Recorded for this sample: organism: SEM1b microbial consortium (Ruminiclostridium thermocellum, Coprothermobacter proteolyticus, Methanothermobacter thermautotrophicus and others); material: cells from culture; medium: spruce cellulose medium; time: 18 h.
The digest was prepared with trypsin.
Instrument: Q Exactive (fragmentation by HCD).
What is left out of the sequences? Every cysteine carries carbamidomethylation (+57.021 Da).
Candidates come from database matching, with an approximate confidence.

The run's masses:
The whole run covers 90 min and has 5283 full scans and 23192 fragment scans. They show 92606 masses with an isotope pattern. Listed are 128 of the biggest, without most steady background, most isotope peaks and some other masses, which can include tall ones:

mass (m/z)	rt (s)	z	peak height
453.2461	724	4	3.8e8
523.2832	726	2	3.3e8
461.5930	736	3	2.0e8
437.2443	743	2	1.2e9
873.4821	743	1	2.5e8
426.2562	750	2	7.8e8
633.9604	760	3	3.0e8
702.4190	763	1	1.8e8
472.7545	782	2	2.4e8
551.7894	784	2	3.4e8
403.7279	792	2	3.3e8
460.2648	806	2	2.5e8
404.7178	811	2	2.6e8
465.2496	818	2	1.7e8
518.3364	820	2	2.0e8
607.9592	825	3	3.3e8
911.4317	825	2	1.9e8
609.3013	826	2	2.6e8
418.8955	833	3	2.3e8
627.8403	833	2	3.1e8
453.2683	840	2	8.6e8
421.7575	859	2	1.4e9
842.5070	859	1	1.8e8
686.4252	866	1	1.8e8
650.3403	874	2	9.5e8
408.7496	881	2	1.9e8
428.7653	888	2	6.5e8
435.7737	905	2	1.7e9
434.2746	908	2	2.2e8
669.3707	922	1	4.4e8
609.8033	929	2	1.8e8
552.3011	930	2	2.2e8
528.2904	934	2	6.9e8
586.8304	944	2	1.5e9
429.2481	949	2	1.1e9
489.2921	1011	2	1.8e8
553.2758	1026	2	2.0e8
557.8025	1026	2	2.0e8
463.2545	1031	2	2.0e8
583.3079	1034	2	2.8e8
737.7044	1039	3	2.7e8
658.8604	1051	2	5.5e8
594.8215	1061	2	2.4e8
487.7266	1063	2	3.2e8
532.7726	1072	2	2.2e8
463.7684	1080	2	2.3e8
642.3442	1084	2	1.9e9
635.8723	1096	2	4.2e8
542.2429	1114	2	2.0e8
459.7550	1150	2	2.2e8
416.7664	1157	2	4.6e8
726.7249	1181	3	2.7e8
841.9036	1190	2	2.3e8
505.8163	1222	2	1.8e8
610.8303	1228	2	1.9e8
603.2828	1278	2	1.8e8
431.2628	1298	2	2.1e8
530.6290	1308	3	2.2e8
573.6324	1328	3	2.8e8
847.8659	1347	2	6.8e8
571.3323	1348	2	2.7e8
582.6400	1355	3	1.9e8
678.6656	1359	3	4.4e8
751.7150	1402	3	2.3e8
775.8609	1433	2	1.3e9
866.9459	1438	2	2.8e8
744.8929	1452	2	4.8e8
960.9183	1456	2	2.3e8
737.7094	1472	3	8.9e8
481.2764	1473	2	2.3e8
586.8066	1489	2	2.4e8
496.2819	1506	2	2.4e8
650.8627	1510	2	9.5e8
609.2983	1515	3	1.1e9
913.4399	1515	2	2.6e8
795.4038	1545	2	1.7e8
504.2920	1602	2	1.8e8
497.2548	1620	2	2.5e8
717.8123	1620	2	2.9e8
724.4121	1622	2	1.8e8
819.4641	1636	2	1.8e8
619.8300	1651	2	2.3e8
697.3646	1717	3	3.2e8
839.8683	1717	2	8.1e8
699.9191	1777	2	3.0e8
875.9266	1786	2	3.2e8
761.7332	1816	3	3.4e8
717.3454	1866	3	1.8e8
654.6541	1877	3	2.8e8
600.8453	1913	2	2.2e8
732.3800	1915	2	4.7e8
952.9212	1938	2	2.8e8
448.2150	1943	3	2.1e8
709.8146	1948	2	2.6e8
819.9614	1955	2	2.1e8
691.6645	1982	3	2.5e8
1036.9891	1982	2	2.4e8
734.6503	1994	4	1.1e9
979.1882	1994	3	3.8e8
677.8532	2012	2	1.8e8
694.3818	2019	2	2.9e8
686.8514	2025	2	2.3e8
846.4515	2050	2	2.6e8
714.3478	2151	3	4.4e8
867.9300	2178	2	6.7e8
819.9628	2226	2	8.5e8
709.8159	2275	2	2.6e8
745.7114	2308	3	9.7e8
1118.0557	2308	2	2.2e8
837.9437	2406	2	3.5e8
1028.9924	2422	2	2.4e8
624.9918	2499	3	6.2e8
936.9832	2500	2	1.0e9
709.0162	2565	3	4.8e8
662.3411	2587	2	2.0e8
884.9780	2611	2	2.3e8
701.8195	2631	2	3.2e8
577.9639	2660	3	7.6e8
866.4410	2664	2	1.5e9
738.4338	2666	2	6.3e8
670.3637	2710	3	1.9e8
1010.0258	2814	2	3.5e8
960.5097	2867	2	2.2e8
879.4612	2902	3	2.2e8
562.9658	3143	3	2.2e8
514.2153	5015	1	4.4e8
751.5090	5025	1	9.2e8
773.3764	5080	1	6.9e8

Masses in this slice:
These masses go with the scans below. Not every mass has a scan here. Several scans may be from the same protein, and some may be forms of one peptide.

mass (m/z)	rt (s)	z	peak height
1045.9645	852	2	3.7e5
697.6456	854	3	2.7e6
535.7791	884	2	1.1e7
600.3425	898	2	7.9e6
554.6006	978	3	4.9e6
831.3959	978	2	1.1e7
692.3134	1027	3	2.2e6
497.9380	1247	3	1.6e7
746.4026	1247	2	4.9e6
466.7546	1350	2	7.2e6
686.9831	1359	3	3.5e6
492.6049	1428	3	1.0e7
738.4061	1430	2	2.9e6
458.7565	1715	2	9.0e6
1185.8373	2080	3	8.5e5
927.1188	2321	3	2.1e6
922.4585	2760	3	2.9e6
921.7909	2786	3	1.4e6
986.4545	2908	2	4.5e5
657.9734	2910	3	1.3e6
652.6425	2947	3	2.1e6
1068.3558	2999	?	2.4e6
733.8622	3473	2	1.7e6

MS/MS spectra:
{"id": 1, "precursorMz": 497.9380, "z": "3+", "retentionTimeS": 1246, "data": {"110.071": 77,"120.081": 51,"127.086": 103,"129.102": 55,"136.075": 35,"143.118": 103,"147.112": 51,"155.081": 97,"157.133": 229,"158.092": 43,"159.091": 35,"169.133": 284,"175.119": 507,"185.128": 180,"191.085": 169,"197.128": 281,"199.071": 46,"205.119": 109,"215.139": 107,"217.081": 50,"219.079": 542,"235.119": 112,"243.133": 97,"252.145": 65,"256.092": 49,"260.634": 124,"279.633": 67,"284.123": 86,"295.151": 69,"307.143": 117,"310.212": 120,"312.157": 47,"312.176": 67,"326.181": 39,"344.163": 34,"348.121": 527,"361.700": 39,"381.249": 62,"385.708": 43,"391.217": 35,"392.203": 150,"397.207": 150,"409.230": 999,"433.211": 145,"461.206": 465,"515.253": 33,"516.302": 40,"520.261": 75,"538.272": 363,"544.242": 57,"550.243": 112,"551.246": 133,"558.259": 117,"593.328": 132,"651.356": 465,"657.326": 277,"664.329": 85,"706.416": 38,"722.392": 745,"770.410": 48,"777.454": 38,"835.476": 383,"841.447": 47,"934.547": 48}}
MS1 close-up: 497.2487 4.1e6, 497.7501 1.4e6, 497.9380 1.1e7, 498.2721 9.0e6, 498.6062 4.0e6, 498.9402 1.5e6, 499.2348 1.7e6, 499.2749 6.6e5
Possible sequences:
1) M(ox)AEIPVIAIEPHR (prob. 0.99)
Protein: Formylmethanofuran dehydrogenase subunit B (DNK57_03445, A0A842YQB5, Methanothermobacter thermautotrophicus)
Ion assignments:
- 110.071: imm. H
- 155.081: b2-CH4SO
- 157.133: int IA-CO
- 158.092: y1-NH3
- 169.133: int PV-CO
- 175.119: y1
- 185.128: int IA
- 191.085: a2
- 197.128: int PV
- 205.119: y3²⁺
- 215.139: int EI-CO
- 219.079: b2
- 235.119: int PH
- 243.133: int EI
- 260.634: y4-H2O²⁺
- 284.123: b3-CH4SO
- 295.151: y2-NH3
- 310.212: int IPV
- 312.176: y2
- 326.181: y5²⁺
- 348.121: b3
- 361.700: y6²⁺
- 381.249: int PVIA
- 391.217: y3-H2O
- 392.203: y3-NH3
- 397.207: b4-CH4SO
- 409.230: y3
- 433.211: a4
- 461.206: b4
- 516.302: y9²⁺
- 520.261: y4-H2O
- 538.272: y4
- 558.259: b5
- 593.328: b6-CH4SO
- 651.356: y5
- 657.326: b6
- 706.416: b7-CH4SO
- 722.392: y6
- 770.410: b7
- 777.454: b8-CH4SO
- 835.476: y7
- 841.447: b8
- 934.547: y8

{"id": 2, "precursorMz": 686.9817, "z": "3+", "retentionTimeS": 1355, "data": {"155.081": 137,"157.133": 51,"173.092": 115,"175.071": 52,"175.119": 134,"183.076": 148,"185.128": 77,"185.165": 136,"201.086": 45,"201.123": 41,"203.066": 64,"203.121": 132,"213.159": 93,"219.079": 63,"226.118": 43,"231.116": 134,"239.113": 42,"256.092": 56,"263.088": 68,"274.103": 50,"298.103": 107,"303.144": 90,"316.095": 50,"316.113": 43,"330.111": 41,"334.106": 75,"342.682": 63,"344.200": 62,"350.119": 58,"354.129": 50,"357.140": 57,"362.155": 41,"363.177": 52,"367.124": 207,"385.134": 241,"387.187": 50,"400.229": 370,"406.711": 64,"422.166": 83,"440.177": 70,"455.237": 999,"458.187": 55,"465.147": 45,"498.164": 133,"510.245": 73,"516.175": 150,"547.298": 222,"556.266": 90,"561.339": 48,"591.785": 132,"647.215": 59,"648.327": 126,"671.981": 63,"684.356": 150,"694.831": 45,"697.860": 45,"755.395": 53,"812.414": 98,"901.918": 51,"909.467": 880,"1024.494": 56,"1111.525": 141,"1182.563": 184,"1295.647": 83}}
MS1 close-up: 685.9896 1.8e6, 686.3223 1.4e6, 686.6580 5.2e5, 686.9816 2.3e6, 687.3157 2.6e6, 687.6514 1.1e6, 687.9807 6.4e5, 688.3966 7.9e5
Possible sequences:
1) EADSMMVIASDPGAHFPQR (prob. 0.98)
Protein: Formylmethanofuran dehydrogenase subunit B (DNK57_03445, A0A842YQB5, Methanothermobacter thermautotrophicus)
Ion assignments:
- 155.081: int PG
- 157.133: int IA-CO
- 173.092: a2
- 175.071: int DS-CO
- 175.119: y1
- 183.076: b2-H2O
- 185.128: int IA
- 185.165: int VI-CO
- 201.086: b2
- 203.066: int DS
- 203.121: int MV-CO
- 213.159: int VI
- 219.079: int SM
- 226.118: int PQ
- 231.116: int MV
- 256.092: int ADS-H2O
- 263.088: int MM
- 274.103: int ADS
- 298.103: b3-H2O
- 316.095: int DSM-H2O
- 316.113: b3
- 334.106: int DSM
- 342.682: y5²⁺
- 344.200: int MVI
- 350.119: int SMM
- 357.140: int SDPG
- 362.155: int MMV
- 363.177: int PGAH
- 385.134: b4-H2O
- 387.187: int IASD
- 400.229: y3
- 406.711: y7²⁺
- 455.237: y8²⁺
- 465.147: int DSMM
- 510.245: int HFPQ
- 516.175: b5-H2O
- 547.298: y4
- 556.266: y10²⁺
- 591.785: y11²⁺
- 647.215: b6-H2O
- 648.327: y12²⁺
- 684.356: y5
- 697.860: y13²⁺
- 755.395: y6
- 812.414: y7
- 909.467: y8
- 1024.494: y9
- 1111.525: y10
- 1182.563: y11
- 1295.647: y12

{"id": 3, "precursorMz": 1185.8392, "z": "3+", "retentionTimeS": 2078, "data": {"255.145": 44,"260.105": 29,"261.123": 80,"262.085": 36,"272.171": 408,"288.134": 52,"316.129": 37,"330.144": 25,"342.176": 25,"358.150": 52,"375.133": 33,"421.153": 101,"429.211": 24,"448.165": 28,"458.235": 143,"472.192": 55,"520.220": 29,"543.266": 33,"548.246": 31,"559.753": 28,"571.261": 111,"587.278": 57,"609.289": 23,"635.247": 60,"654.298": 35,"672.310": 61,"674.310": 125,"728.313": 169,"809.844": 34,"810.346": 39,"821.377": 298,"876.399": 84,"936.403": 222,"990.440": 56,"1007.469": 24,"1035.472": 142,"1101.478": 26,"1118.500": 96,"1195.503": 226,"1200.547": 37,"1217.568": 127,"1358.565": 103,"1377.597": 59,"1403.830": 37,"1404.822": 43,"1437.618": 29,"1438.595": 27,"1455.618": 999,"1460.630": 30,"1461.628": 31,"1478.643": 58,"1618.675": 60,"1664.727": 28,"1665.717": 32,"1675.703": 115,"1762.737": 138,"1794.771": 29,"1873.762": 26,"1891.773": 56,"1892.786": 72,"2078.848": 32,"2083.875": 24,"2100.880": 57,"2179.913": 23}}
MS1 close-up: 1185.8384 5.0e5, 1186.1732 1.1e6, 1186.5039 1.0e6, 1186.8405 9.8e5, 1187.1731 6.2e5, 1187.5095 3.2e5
Possible sequences:
1) GHYNVTGFNQVCTWESGYPYCVDFSEGEPR (prob. 0.99)
Protein: Formylmethanofuran dehydrogenase subunit B (DNK57_03445, A0A842YQB5, Methanothermobacter thermautotrophicus)
Ion assignments:
- 255.145: y2-NH3
- 260.105: int VC
- 261.123: int YP
- 262.085: int CT
- 272.171: y2
- 288.134: int TW
- 316.129: int WE
- 342.176: int NQV
- 358.150: b3
- 375.133: int CVD
- 421.153: int PYC
- 448.165: int CTW
- 458.235: y4
- 472.192: b4
- 520.220: int PYCV
- 543.266: a5
- 559.753: b10²⁺
- 571.261: b5
- 587.278: y5
- 609.289: b11²⁺
- 635.247: int PYCVD
- 654.298: b6-H2O
- 672.310: b6
- 674.310: y6
- 728.313: y12²⁺
- 809.844: y13²⁺
- 810.346: y13²⁺+i
- 821.377: y7
- 876.399: b8
- 936.403: y8
- 990.440: b9
- 1035.472: y9
- 1101.478: b10-NH3
- 1118.500: b10
- 1195.503: y10
- 1200.547: b11-NH3
- 1217.568: b11
- 1358.565: y11
- 1377.597: b12
- 1437.618: y12-H2O
- 1438.595: y12-NH3
- 1455.618: y12
- 1460.630: b13-H2O
- 1461.628: b13-NH3
- 1478.643: b13
- 1618.675: y13
- 1664.727: b14
- 1665.717: b14+i
- 1675.703: y14
- 1762.737: y15
- 1873.762: y16-H2O
- 1891.773: y16
- 1892.786: y16+i
- 2100.880: b18
- 2179.913: b19-H2O

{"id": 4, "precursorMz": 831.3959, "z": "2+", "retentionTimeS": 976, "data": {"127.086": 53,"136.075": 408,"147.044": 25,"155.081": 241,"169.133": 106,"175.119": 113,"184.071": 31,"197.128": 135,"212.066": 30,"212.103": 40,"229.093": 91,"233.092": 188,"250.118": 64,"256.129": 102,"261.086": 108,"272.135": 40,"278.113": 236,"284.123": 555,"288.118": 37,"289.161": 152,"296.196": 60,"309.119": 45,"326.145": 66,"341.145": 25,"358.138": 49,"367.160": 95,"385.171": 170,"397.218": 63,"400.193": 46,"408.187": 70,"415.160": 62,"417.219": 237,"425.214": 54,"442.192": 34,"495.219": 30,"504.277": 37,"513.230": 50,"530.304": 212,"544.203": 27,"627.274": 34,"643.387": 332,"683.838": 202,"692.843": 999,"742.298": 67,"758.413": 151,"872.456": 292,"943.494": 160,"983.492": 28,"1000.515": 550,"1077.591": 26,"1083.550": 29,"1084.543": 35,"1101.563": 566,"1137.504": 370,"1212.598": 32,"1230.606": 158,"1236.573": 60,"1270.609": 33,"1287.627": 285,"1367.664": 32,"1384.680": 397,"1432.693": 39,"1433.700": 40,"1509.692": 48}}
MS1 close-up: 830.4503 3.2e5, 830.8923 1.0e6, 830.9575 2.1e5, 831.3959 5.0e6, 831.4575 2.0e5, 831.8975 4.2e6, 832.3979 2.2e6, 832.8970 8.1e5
Possible sequences:
1) YNPGETGANDLLQNR (prob. 0.99)
Protein: Formylmethanofuran dehydrogenase subunit B (DNK57_03445, A0A842YQB5, Methanothermobacter thermautotrophicus)
Ion assignments:
- 127.086: int PG-CO
- 136.075: imm. Y
- 155.081: int PG
- 175.119: y1
- 212.103: int NP
- 250.118: a2
- 261.086: b2-NH3
- 272.135: y2-NH3
- 278.113: b2
- 284.123: int PGE
- 288.118: int GET
- 289.161: y2
- 358.138: b3-NH3
- 385.171: int PGET
- 400.193: y3-NH3
- 415.160: b4-NH3
- 417.219: y3
- 442.192: int PGETG
- 513.230: int PGETGA
- 530.304: y4
- 544.203: b5-NH3
- 643.387: y5
- 683.838: y13-H2O²⁺
- 692.843: y13²⁺
- 758.413: y6
- 872.456: y7
- 943.494: y8
- 983.492: y9-NH3
- 1000.515: y9
- 1083.550: y10-H2O
- 1084.543: y10-NH3
- 1101.563: y10
- 1212.598: y11-H2O
- 1230.606: y11
- 1270.609: y12-NH3
- 1287.627: y12
- 1367.664: y13-NH3
- 1384.680: y13

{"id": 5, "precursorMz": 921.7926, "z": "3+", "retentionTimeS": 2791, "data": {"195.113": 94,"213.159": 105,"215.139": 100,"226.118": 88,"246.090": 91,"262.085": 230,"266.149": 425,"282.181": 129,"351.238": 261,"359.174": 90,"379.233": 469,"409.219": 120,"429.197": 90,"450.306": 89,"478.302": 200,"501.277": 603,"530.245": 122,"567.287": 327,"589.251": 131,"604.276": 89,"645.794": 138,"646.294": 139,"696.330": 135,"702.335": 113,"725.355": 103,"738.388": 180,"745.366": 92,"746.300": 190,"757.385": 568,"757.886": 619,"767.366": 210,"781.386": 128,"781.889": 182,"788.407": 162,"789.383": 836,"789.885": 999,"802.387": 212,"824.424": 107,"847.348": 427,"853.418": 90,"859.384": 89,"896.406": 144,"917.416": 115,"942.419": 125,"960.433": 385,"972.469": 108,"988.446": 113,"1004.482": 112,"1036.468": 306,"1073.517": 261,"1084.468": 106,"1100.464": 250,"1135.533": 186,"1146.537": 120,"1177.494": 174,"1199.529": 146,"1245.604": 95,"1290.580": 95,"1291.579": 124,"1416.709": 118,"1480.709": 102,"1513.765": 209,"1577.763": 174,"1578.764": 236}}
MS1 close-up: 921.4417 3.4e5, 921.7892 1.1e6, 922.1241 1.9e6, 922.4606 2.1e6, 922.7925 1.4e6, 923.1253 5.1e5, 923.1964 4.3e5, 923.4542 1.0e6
Possible sequences:
1) TPTTEMADIIIPPAIVGM(ox)EAEGTAYR (prob. 0.99)
Protein: Formylmethanofuran dehydrogenase subunit B (DNK57_03445, A0A842YQB5, Methanothermobacter thermautotrophicus)
Ion assignments:
- 266.149: int PPA
- 282.181: int PAI
- 379.233: int IPPA
- 409.219: y3
- 429.197: int PTTE
- 478.302: int PPAIV
- 530.245: b5
- 567.287: y5
- 696.330: y6
- 757.385: y15-CH4SO²⁺
- 757.886: y15-CH4SO²⁺+i
- 767.366: y7
- 789.383: y15²⁺
- 789.885: y15²⁺+i
- 847.348: b8
- 896.406: y8
- 942.419: b9-H2O
- 960.433: b9
- 1036.468: y10-CH4SO
- 1073.517: b10
- 1100.464: y10
- 1135.533: y11-CH4SO
- 1199.529: y11
- 1416.709: y14-CH4SO
- 1480.709: y14
- 1513.765: y15-CH4SO
- 1577.763: y15
- 1578.764: y15+i

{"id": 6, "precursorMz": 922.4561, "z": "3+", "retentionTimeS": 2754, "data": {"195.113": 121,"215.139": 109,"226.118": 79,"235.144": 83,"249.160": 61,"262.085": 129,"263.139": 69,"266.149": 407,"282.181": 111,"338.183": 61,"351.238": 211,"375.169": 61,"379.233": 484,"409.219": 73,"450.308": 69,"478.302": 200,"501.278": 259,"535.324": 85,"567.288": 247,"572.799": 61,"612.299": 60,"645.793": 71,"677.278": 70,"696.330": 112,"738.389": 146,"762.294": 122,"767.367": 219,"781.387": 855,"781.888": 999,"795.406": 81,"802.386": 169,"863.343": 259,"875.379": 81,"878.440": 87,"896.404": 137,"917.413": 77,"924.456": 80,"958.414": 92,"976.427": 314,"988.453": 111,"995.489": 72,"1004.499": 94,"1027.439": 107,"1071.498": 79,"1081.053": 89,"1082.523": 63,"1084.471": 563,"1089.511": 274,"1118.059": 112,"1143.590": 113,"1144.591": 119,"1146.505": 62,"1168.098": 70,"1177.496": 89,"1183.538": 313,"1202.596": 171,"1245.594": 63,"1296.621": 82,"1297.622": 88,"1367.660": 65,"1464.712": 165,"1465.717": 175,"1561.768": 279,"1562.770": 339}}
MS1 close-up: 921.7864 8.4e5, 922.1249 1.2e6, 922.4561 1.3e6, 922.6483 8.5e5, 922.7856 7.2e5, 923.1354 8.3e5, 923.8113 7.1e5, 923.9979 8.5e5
Possible sequences:
1) TPTTEM(ox)ADIIIPPAIVGMEAEGTAYR as its M+2 isotope (prob. 0.98)
Protein: Formylmethanofuran dehydrogenase subunit B (DNK57_03445, A0A842YQB5, Methanothermobacter thermautotrophicus)
Ion assignments:
- 195.113: int PP
- 266.149: int PPA
- 282.181: int PAI
- 338.183: y2
- 379.233: int IPPA
- 409.219: y3
- 478.302: int PPAIV
- 535.324: int PPAIVG
- 567.288: y5
- 677.278: b6
- 696.330: y6
- 767.367: y7
- 781.387: y15²⁺
- 781.888: y15²⁺+i
- 863.343: b8
- 896.404: y8
- 958.414: b9-H2O
- 976.427: b9
- 1071.498: b10-H2O
- 1084.471: y10
- 1089.511: b10
- 1183.538: y11
- 1202.596: b11
- 1296.621: y12
- 1297.622: y12+i
- 1367.660: y13
- 1464.712: y14
- 1465.717: y14+i
- 1561.768: y15
- 1562.770: y15+i

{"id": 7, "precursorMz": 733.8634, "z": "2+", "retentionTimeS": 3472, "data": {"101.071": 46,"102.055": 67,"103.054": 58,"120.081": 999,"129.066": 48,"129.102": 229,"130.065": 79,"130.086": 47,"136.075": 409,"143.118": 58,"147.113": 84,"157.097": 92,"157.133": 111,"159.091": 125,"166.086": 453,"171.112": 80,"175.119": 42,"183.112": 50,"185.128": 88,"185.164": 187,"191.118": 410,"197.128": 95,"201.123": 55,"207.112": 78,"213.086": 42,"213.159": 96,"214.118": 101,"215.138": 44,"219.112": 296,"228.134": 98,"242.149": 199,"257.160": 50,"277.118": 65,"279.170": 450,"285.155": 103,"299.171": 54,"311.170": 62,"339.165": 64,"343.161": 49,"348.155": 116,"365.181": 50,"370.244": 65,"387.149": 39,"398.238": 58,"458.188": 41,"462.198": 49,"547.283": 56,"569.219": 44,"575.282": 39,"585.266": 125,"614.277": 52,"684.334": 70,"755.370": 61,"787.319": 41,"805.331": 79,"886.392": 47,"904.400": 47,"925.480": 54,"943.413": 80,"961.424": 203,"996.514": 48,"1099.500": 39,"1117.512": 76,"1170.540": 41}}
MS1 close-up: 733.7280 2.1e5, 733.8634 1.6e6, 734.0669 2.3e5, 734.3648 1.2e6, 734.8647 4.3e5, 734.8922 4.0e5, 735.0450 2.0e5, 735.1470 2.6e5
Possible sequences: unknown

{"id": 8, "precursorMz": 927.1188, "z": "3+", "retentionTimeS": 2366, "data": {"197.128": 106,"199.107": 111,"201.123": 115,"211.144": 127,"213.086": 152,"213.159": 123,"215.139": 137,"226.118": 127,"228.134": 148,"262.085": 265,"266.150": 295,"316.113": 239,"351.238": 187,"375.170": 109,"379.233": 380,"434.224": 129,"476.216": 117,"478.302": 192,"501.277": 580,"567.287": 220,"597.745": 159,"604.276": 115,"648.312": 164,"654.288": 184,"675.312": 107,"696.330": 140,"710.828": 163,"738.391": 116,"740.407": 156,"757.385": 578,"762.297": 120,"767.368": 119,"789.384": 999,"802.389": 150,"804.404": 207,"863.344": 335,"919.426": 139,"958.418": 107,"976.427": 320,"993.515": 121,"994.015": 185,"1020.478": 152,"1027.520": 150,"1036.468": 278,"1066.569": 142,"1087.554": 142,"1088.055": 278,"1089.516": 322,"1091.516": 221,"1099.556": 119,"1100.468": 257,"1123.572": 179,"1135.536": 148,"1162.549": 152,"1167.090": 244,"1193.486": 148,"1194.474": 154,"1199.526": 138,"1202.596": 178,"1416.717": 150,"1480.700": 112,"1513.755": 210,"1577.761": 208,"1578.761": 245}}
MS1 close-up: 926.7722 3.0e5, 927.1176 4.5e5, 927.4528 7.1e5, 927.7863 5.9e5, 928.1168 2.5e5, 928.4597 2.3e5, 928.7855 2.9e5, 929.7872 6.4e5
Compared with scan 5, the neutral mass is about 15.98 Da heavier. Shared peaks include that scan's y5, y6, y7, y10, y11, y14, y15 and y15²⁺. Moved by the same mass: that scan's b8 to 863.344, b9 to 976.427, b10 to 1089.516.
Possible sequences:
1) TPTTEM(ox)ADIIIPPAIVGM(ox)EAEGTAYR (prob. 0.90)
Protein: Formylmethanofuran dehydrogenase subunit B (DNK57_03445, A0A842YQB5, Methanothermobacter thermautotrophicus)
Ion assignments:
- 199.107: b2
- 266.150: int PPA
- 379.233: int IPPA
- 478.302: int PPAIV
- 567.287: y5
- 696.330: y6
- 757.385: y15-CH4SO²⁺
- 767.368: y7
- 789.384: y15²⁺
- 863.344: b8
- 958.418: b9-H2O
- 976.427: b9
- 1036.468: y10-CH4SO
- 1089.516: b10
- 1100.468: y10
- 1135.536: y11-CH4SO
- 1199.526: y11
- 1202.596: b11
- 1416.717: y14-CH4SO
- 1480.700: y14
- 1513.755: y15-CH4SO
- 1577.761: y15
- 1578.761: y15+i

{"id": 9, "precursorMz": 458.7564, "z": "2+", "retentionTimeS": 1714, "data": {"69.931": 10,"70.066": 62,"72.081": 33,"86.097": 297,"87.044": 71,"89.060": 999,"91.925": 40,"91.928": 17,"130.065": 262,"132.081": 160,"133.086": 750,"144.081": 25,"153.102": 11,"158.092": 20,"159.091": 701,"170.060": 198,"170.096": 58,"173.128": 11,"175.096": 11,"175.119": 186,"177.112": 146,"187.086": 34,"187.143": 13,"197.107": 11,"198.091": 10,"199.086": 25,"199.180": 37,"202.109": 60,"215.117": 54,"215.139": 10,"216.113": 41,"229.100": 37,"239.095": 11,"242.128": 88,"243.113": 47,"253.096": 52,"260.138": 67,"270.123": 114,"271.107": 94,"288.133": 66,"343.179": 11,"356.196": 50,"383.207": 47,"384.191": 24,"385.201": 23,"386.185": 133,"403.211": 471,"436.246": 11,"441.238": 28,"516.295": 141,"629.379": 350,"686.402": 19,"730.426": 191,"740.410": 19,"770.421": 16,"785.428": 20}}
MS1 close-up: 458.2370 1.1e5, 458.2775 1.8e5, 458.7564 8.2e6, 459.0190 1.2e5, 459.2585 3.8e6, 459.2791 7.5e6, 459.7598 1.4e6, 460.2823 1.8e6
Possible sequences:
1) WTLIPMR (prob. 0.99)
Protein: Formylmethanofuran dehydrogenase subunit B (DNK57_03445, A0A842YQB5, Methanothermobacter thermautotrophicus)
Ion assignments:
- 70.066: imm. P
- 86.097: imm. L/I
- 158.092: y1-NH3
- 159.091: imm. W
- 175.119: y1
- 187.143: int TL-CO
- 215.139: int TL
- 229.100: int PM
- 260.138: a2
- 270.123: b2-H2O
- 288.133: b2
- 383.207: b3-H2O
- 385.201: y3-H2O
- 386.185: y3-NH3
- 403.211: y3
- 516.295: y4
- 629.379: y5
- 730.426: y6

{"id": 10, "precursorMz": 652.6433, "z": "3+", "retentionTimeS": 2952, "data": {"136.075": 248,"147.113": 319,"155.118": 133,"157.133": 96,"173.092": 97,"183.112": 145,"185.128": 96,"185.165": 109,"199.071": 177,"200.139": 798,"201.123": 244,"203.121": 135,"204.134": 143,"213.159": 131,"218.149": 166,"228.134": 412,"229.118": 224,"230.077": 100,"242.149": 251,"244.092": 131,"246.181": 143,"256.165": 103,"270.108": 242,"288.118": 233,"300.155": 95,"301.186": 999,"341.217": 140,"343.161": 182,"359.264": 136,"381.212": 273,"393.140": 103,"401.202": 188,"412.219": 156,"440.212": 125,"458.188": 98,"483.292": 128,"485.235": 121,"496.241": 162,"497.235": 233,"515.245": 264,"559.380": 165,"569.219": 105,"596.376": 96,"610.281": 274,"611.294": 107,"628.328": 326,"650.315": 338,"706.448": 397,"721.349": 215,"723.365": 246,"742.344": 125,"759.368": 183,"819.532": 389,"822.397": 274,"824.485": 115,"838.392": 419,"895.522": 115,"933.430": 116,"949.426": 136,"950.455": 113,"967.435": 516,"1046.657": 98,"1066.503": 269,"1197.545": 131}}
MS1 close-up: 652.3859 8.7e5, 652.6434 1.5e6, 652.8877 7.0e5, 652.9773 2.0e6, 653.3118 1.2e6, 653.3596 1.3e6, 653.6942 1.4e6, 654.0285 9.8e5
Possible sequences:
1) NIDTAIMMVEDLNDYAK (prob. 0.99)
Protein: Formylmethanofuran dehydrogenase subunit B (DNK57_03445, A0A842YQB5, Methanothermobacter thermautotrophicus)
Ion assignments:
- 136.075: imm. Y
- 147.113: y1
- 157.133: int AI-CO
- 173.092: int TA
- 185.128: int AI
- 200.139: a2
- 201.123: y2-NH3
- 218.149: y2
- 228.134: b2
- 229.118: int ID
- 230.077: int ND
- 270.108: int DTA-H2O
- 288.118: int DTA
- 343.161: b3
- 381.212: y3
- 393.140: int NDY
- 401.202: int IDTA
- 458.188: int DLND
- 496.241: y4
- 497.235: b5-H2O
- 515.245: b5
- 610.281: y5
- 628.328: b6
- 723.365: y6
- 742.344: b7-NH3
- 759.368: b7
- 838.392: y7
- 949.426: y8-H2O
- 967.435: y8
- 1066.503: y9
- 1197.545: y10
Looks chimeric with: AALQVLVEAIQTAGYEPGK [z=3] - y2 204.134, b3 256.165, y3 301.186, b5 483.292, b6 596.376, y6 650.315, y7 721.349, y8 822.397, b8 824.485, b9 895.522, y9 950.455

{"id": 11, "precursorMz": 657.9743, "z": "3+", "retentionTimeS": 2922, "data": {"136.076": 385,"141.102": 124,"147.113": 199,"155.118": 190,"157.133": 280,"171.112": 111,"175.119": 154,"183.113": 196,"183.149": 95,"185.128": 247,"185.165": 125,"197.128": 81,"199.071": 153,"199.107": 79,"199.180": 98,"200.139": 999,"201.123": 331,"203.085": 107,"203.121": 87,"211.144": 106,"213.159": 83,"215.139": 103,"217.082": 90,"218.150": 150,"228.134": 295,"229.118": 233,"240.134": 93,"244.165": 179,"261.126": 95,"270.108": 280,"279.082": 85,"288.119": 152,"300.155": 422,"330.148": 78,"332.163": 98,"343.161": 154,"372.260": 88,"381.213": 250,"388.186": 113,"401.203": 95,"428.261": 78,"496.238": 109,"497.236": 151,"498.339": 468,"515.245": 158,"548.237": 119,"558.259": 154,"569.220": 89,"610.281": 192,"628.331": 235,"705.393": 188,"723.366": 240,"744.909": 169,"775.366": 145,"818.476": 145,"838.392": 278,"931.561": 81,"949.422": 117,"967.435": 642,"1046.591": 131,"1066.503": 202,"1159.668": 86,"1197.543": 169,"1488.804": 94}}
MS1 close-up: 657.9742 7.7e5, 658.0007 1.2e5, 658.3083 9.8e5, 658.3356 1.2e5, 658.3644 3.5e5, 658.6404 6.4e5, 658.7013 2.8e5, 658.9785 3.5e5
Against scan 10, the neutral mass is about 15.99 Da heavier. The peaks in common include that scan's y3, y4, y5, y6, y7, y8, y9 and y10. Moved by the same mass: scan 10's b7 to 775.366.
Possible sequences:
1) NIDTAIM(ox)MVEDLNDYAK (prob. 0.99)
Protein: Formylmethanofuran dehydrogenase subunit B (DNK57_03445, A0A842YQB5, Methanothermobacter thermautotrophicus)
Ion assignments:
- 136.076: imm. Y
- 147.113: y1
- 157.133: int AI-CO
- 185.128: int AI
- 199.071: int DT-H2O
- 200.139: a2
- 201.123: y2-NH3
- 217.082: int DT
- 218.150: y2
- 228.134: b2
- 229.118: int ID
- 261.126: int IM(ox)
- 270.108: int DTA-H2O
- 279.082: int M(ox)M
- 288.119: int DTA
- 332.163: int AIM(ox)
- 343.161: b3
- 381.213: y3
- 401.203: int IDTA
- 496.238: y4
- 497.236: b5-H2O
- 515.245: b5
- 610.281: y5
- 628.331: b6
- 723.366: y6
- 775.366: b7
- 838.392: y7
- 949.422: y8-H2O
- 967.435: y8
- 1066.503: y9
- 1197.543: y10

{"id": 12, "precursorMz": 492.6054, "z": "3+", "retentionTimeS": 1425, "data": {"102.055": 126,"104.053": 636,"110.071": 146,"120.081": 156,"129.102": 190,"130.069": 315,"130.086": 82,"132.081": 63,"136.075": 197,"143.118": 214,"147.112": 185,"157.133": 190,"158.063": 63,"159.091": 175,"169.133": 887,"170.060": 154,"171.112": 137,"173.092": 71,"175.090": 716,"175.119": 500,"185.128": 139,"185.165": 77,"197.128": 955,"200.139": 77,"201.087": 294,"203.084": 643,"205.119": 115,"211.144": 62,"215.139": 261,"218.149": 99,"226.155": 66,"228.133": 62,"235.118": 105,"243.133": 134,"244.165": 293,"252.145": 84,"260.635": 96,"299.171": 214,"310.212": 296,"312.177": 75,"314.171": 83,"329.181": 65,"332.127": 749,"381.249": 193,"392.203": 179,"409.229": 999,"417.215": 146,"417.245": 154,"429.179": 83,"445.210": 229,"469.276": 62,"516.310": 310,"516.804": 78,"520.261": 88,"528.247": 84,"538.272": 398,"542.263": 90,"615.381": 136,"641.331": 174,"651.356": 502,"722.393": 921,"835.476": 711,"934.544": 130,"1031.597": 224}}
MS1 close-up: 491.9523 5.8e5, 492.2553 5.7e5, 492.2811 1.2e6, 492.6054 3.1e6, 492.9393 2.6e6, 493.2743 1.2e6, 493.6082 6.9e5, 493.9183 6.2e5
Compared with scan 1, this peptide measures about 16.00 Da lighter. The peaks in common include that scan's y2, y3, y3²⁺, y4, y5, y6, y7 and y8. Moved by the same mass: scan 1's b2 to 203.084, b3 to 332.127, b4 to 445.210, b5 to 542.263, b6 to 641.331.
Possible sequences:
1) MAEIPVIAIEPHR (prob. 0.99)
Protein: Formylmethanofuran dehydrogenase subunit B (DNK57_03445, A0A842YQB5, Methanothermobacter thermautotrophicus)
Ion assignments:
- 102.055: imm. E
- 104.053: imm. M
- 110.071: imm. H
- 157.133: int IA-CO
- 169.133: int PV-CO
- 173.092: int AE-CO
- 175.090: a2
- 175.119: y1
- 185.128: int IA
- 197.128: int PV
- 201.087: int AE
- 203.084: b2
- 205.119: y3²⁺
- 211.144: int IP
- 215.139: int EI-CO
- 235.118: int PH
- 243.133: int EI
- 260.635: y4-H2O²⁺
- 310.212: int IPV
- 312.177: y2
- 314.171: int AEI
- 332.127: b3
- 381.249: int PVIA
- 392.203: y3-NH3
- 409.229: y3
- 417.215: a4
- 445.210: b4
- 520.261: y4-H2O
- 538.272: y4
- 542.263: b5
- 641.331: b6
- 651.356: y5
- 722.393: y6
- 835.476: y7
- 934.544: y8
- 1031.597: y9

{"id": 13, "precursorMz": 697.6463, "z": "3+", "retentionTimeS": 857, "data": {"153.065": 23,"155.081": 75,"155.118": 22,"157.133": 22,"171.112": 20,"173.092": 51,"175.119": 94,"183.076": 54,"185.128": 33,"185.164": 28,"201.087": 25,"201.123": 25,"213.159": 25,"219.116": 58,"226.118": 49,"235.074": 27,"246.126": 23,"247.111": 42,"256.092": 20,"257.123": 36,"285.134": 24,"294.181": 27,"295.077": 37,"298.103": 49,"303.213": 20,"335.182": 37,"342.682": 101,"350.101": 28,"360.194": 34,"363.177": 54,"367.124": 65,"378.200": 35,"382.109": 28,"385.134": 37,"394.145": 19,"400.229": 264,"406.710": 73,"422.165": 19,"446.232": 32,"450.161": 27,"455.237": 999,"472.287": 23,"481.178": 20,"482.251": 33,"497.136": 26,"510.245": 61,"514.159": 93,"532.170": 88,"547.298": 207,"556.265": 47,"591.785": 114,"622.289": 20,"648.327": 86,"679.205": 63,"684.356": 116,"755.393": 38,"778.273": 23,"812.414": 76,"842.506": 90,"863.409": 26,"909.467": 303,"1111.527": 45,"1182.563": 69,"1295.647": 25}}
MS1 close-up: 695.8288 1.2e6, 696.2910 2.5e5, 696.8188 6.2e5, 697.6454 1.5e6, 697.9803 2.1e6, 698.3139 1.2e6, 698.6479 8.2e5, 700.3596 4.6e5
Relative to scan 2, this peptide measures about 31.99 Da heavier. The peaks in common include scan 2's y8, y8²⁺, y10, y10²⁺, y11, y11²⁺, y12 and y12²⁺.
Possible sequences:
1) EADSM(ox)M(ox)VIASDPGAHFPQR (prob. 0.99)
Protein: Formylmethanofuran dehydrogenase subunit B (DNK57_03445, A0A842YQB5, Methanothermobacter thermautotrophicus)
Ion assignments:
- 155.081: int PG
- 157.133: int IA-CO
- 173.092: a2
- 175.119: y1
- 183.076: b2-H2O
- 185.128: int IA
- 185.164: int VI-CO
- 201.087: b2
- 213.159: int VI
- 219.116: int M(ox)V-CO
- 226.118: int PQ
- 235.074: int SM(ox)
- 247.111: int M(ox)V
- 285.134: int HF
- 295.077: int M(ox)M(ox)
- 298.103: b3-H2O
- 342.682: y5²⁺
- 350.101: int DSM(ox)
- 360.194: int M(ox)VI
- 363.177: int PGAH
- 378.200: y6²⁺
- 382.109: int SM(ox)M(ox)
- 385.134: b4-H2O
- 394.145: int M(ox)M(ox)V
- 400.229: y3
- 406.710: y7²⁺
- 455.237: y8²⁺
- 481.178: int SM(ox)M(ox)V
- 497.136: int DSM(ox)M(ox)
- 510.245: int HFPQ
- 532.170: b5-H2O
- 547.298: y4
- 556.265: y10²⁺
- 591.785: y11²⁺
- 648.327: y12²⁺
- 679.205: b6-H2O
- 684.356: y5
- 755.393: y6
- 778.273: b7-H2O
- 812.414: y7
- 909.467: y8
- 1111.527: y10
- 1182.563: y11
- 1295.647: y12

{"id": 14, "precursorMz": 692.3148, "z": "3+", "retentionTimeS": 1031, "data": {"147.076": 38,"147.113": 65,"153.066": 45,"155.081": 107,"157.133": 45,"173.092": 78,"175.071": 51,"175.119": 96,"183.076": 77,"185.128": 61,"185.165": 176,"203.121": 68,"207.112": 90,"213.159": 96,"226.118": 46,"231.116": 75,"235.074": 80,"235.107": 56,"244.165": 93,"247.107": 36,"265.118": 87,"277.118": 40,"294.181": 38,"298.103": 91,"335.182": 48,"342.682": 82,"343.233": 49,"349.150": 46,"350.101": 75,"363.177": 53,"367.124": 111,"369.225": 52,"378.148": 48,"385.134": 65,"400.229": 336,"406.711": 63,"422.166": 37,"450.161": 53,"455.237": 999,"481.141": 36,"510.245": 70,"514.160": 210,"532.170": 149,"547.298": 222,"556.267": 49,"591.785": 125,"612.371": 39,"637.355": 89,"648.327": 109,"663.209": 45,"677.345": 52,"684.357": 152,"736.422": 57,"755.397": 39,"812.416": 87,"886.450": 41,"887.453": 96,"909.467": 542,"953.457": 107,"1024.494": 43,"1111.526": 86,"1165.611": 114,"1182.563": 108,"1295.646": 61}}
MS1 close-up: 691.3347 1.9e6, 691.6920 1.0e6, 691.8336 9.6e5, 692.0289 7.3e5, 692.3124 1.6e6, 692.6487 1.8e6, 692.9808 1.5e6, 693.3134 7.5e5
Compared with scan 13, the neutral mass is about 15.99 Da lighter. Shared peaks include that scan's y8, y8²⁺, y10, y10²⁺, y11, y11²⁺, y12 and y12²⁺.
Possible sequences:
1) EADSM(ox)MVIASDPGAHFPQR (prob. 0.95)
Protein: Formylmethanofuran dehydrogenase subunit B (DNK57_03445, A0A842YQB5, Methanothermobacter thermautotrophicus)
Ion assignments:
- 155.081: int PG
- 157.133: int IA-CO
- 173.092: a2
- 175.119: y1
- 183.076: b2-H2O
- 185.128: int IA
- 185.165: int VI-CO
- 203.121: int MV-CO
- 213.159: int VI
- 226.118: int PQ
- 231.116: int MV
- 235.074: int SM(ox)
- 298.103: b3-H2O
- 342.682: y5²⁺
- 350.101: int DSM(ox)
- 363.177: int PGAH
- 378.148: int M(ox)MV
- 385.134: b4-H2O
- 400.229: y3
- 406.711: y7²⁺
- 455.237: y8²⁺
- 481.141: int DSM(ox)M
- 510.245: int HFPQ
- 532.170: b5-H2O
- 547.298: y4
- 556.267: y10²⁺
- 591.785: y11²⁺
- 648.327: y12²⁺
- 663.209: b6-H2O
- 684.357: y5
- 755.397: y6
- 812.416: y7
- 909.467: y8
- 1024.494: y9
- 1111.526: y10
- 1182.563: y11
- 1295.646: y12

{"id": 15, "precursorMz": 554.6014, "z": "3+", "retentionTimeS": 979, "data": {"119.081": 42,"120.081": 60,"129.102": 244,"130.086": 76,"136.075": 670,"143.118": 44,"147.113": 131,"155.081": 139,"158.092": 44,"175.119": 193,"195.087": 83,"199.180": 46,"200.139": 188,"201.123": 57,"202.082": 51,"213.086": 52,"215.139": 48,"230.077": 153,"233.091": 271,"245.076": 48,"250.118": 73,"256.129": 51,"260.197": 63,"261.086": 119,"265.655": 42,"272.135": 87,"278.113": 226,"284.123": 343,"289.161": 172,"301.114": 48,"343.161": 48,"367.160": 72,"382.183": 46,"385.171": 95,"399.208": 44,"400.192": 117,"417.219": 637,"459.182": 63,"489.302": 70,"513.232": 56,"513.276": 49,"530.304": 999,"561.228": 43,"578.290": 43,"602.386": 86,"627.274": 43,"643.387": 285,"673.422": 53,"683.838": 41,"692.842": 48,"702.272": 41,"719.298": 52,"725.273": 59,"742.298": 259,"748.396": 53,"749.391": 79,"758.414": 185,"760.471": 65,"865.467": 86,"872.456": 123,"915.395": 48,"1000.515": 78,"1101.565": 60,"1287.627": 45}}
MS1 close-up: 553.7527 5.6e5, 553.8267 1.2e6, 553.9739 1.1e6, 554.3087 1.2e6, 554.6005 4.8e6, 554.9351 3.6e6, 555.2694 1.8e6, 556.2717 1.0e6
Same neutral mass as scan 4, in a different charge state and at about the same time. Shared peaks include that scan's y4, y5, y6, y7, y9, y10, y12 and y13²⁺.
Possible sequences:
1) YNPGETGANDLLQNR (prob. 0.99)
Protein: Formylmethanofuran dehydrogenase subunit B (DNK57_03445, A0A842YQB5, Methanothermobacter thermautotrophicus)
Ion assignments:
- 136.075: imm. Y
- 155.081: int PG
- 158.092: y1-NH3
- 175.119: y1
- 202.082: int ND-CO
- 230.077: int ND
- 250.118: a2
- 261.086: b2-NH3
- 265.655: y4²⁺
- 272.135: y2-NH3
- 278.113: b2
- 284.123: int PGE
- 289.161: y2
- 301.114: int AND
- 343.161: int NDL
- 385.171: int PGET
- 399.208: y3-H2O
- 400.192: y3-NH3
- 417.219: y3
- 513.232: int PGETGA
- 513.276: y4-NH3
- 530.304: y4
- 561.228: b5
- 643.387: y5
- 683.838: y13-H2O²⁺
- 692.842: y13²⁺
- 702.272: b7-NH3
- 719.298: b7
- 758.414: y6
- 872.456: y7
- 1000.515: y9
- 1101.565: y10
- 1287.627: y12

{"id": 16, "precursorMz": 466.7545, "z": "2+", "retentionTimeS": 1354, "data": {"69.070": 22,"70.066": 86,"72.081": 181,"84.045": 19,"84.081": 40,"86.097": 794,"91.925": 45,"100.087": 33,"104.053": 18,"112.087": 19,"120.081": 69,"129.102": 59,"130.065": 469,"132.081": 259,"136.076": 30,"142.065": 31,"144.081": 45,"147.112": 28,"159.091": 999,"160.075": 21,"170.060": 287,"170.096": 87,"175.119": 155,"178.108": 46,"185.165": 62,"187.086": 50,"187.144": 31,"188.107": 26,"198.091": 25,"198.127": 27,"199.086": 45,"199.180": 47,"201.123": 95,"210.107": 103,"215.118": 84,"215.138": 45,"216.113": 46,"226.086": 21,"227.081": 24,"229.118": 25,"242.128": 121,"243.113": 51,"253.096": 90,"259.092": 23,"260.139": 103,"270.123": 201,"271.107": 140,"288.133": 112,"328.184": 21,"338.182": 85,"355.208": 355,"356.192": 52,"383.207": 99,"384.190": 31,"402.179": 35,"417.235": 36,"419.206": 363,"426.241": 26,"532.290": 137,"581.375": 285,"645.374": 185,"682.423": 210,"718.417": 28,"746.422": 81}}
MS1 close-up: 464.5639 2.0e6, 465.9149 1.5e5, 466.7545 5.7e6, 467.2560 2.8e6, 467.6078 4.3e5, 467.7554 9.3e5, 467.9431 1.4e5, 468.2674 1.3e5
Compared with scan 9, the neutral mass is about 16.00 Da heavier. Recurring here: scan 9's b2 and y1. Moved by the same mass: that scan's y3 to 419.206, y4 to 532.290, y5 to 645.374, y6 to 746.422.
Possible sequences:
1) WTLIPM(ox)R (prob. 0.99)
Protein: Formylmethanofuran dehydrogenase subunit B (DNK57_03445, A0A842YQB5, Methanothermobacter thermautotrophicus)
Ion assignments:
- 70.066: imm. P
- 86.097: imm. L/I
- 104.053: imm. M
- 112.087: imm. R-NH3
- 159.091: imm. W
- 175.119: y1
- 187.144: int TL-CO
- 215.138: int TL
- 260.139: a2
- 270.123: b2-H2O
- 288.133: b2
- 355.208: y3-CH4SO
- 383.207: b3-H2O
- 402.179: y3-NH3
- 419.206: y3
- 532.290: y4
- 581.375: y5-CH4SO
- 645.374: y5
- 682.423: y6-CH4SO
- 746.422: y6

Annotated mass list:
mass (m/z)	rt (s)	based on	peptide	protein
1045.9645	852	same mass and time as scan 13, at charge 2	EADSM(ox)M(ox)VIASDPGAHFPQR	Formylmethanofuran dehydrogenase subunit B (A0A842YQB5)
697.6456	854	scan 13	EADSM(ox)M(ox)VIASDPGAHFPQR	Formylmethanofuran dehydrogenase subunit B (A0A842YQB5)
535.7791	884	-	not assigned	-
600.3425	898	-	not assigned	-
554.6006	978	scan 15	YNPGETGANDLLQNR	Formylmethanofuran dehydrogenase subunit B (A0A842YQB5)
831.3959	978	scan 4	YNPGETGANDLLQNR	Formylmethanofuran dehydrogenase subunit B (A0A842YQB5)
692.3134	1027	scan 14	EADSM(ox)MVIASDPGAHFPQR	Formylmethanofuran dehydrogenase subunit B (A0A842YQB5)
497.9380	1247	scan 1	M(ox)AEIPVIAIEPHR	Formylmethanofuran dehydrogenase subunit B (A0A842YQB5)
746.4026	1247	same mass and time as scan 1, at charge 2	M(ox)AEIPVIAIEPHR	Formylmethanofuran dehydrogenase subunit B (A0A842YQB5)
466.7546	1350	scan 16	WTLIPM(ox)R	Formylmethanofuran dehydrogenase subunit B (A0A842YQB5)
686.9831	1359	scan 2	EADSMMVIASDPGAHFPQR	Formylmethanofuran dehydrogenase subunit B (A0A842YQB5)
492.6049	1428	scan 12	MAEIPVIAIEPHR	Formylmethanofuran dehydrogenase subunit B (A0A842YQB5)
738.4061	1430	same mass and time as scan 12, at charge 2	MAEIPVIAIEPHR	Formylmethanofuran dehydrogenase subunit B (A0A842YQB5)
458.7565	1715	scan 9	WTLIPMR	Formylmethanofuran dehydrogenase subunit B (A0A842YQB5)
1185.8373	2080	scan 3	GHYNVTGFNQVCTWESGYPYCVDFSEGEPR	Formylmethanofuran dehydrogenase subunit B (A0A842YQB5)
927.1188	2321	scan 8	TPTTEM(ox)ADIIIPPAIVGM(ox)EAEGTAYR	Formylmethanofuran dehydrogenase subunit B (A0A842YQB5)
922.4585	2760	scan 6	TPTTEM(ox)ADIIIPPAIVGMEAEGTAYR as its M+2 isotope	Formylmethanofuran dehydrogenase subunit B (A0A842YQB5)
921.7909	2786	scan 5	TPTTEMADIIIPPAIVGM(ox)EAEGTAYR	Formylmethanofuran dehydrogenase subunit B (A0A842YQB5)
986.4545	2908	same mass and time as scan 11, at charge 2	NIDTAIM(ox)MVEDLNDYAK	Formylmethanofuran dehydrogenase subunit B (A0A842YQB5)
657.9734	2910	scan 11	NIDTAIM(ox)MVEDLNDYAK	Formylmethanofuran dehydrogenase subunit B (A0A842YQB5)
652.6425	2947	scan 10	NIDTAIMMVEDLNDYAK	Formylmethanofuran dehydrogenase subunit B (A0A842YQB5)
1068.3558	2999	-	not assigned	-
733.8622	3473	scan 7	not assigned	-

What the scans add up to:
- Scans 1, 2, 3, 4, 5, 6, 8, 9, 10, 11, 12, 13, 14, 15 and 16: 7 peptides of Formylmethanofuran dehydrogenase subunit B (DNK57_03445, A0A842YQB5, Methanothermobacter thermautotrophicus). These scans cover residues 265-352 and 357-395 of its 432 residues.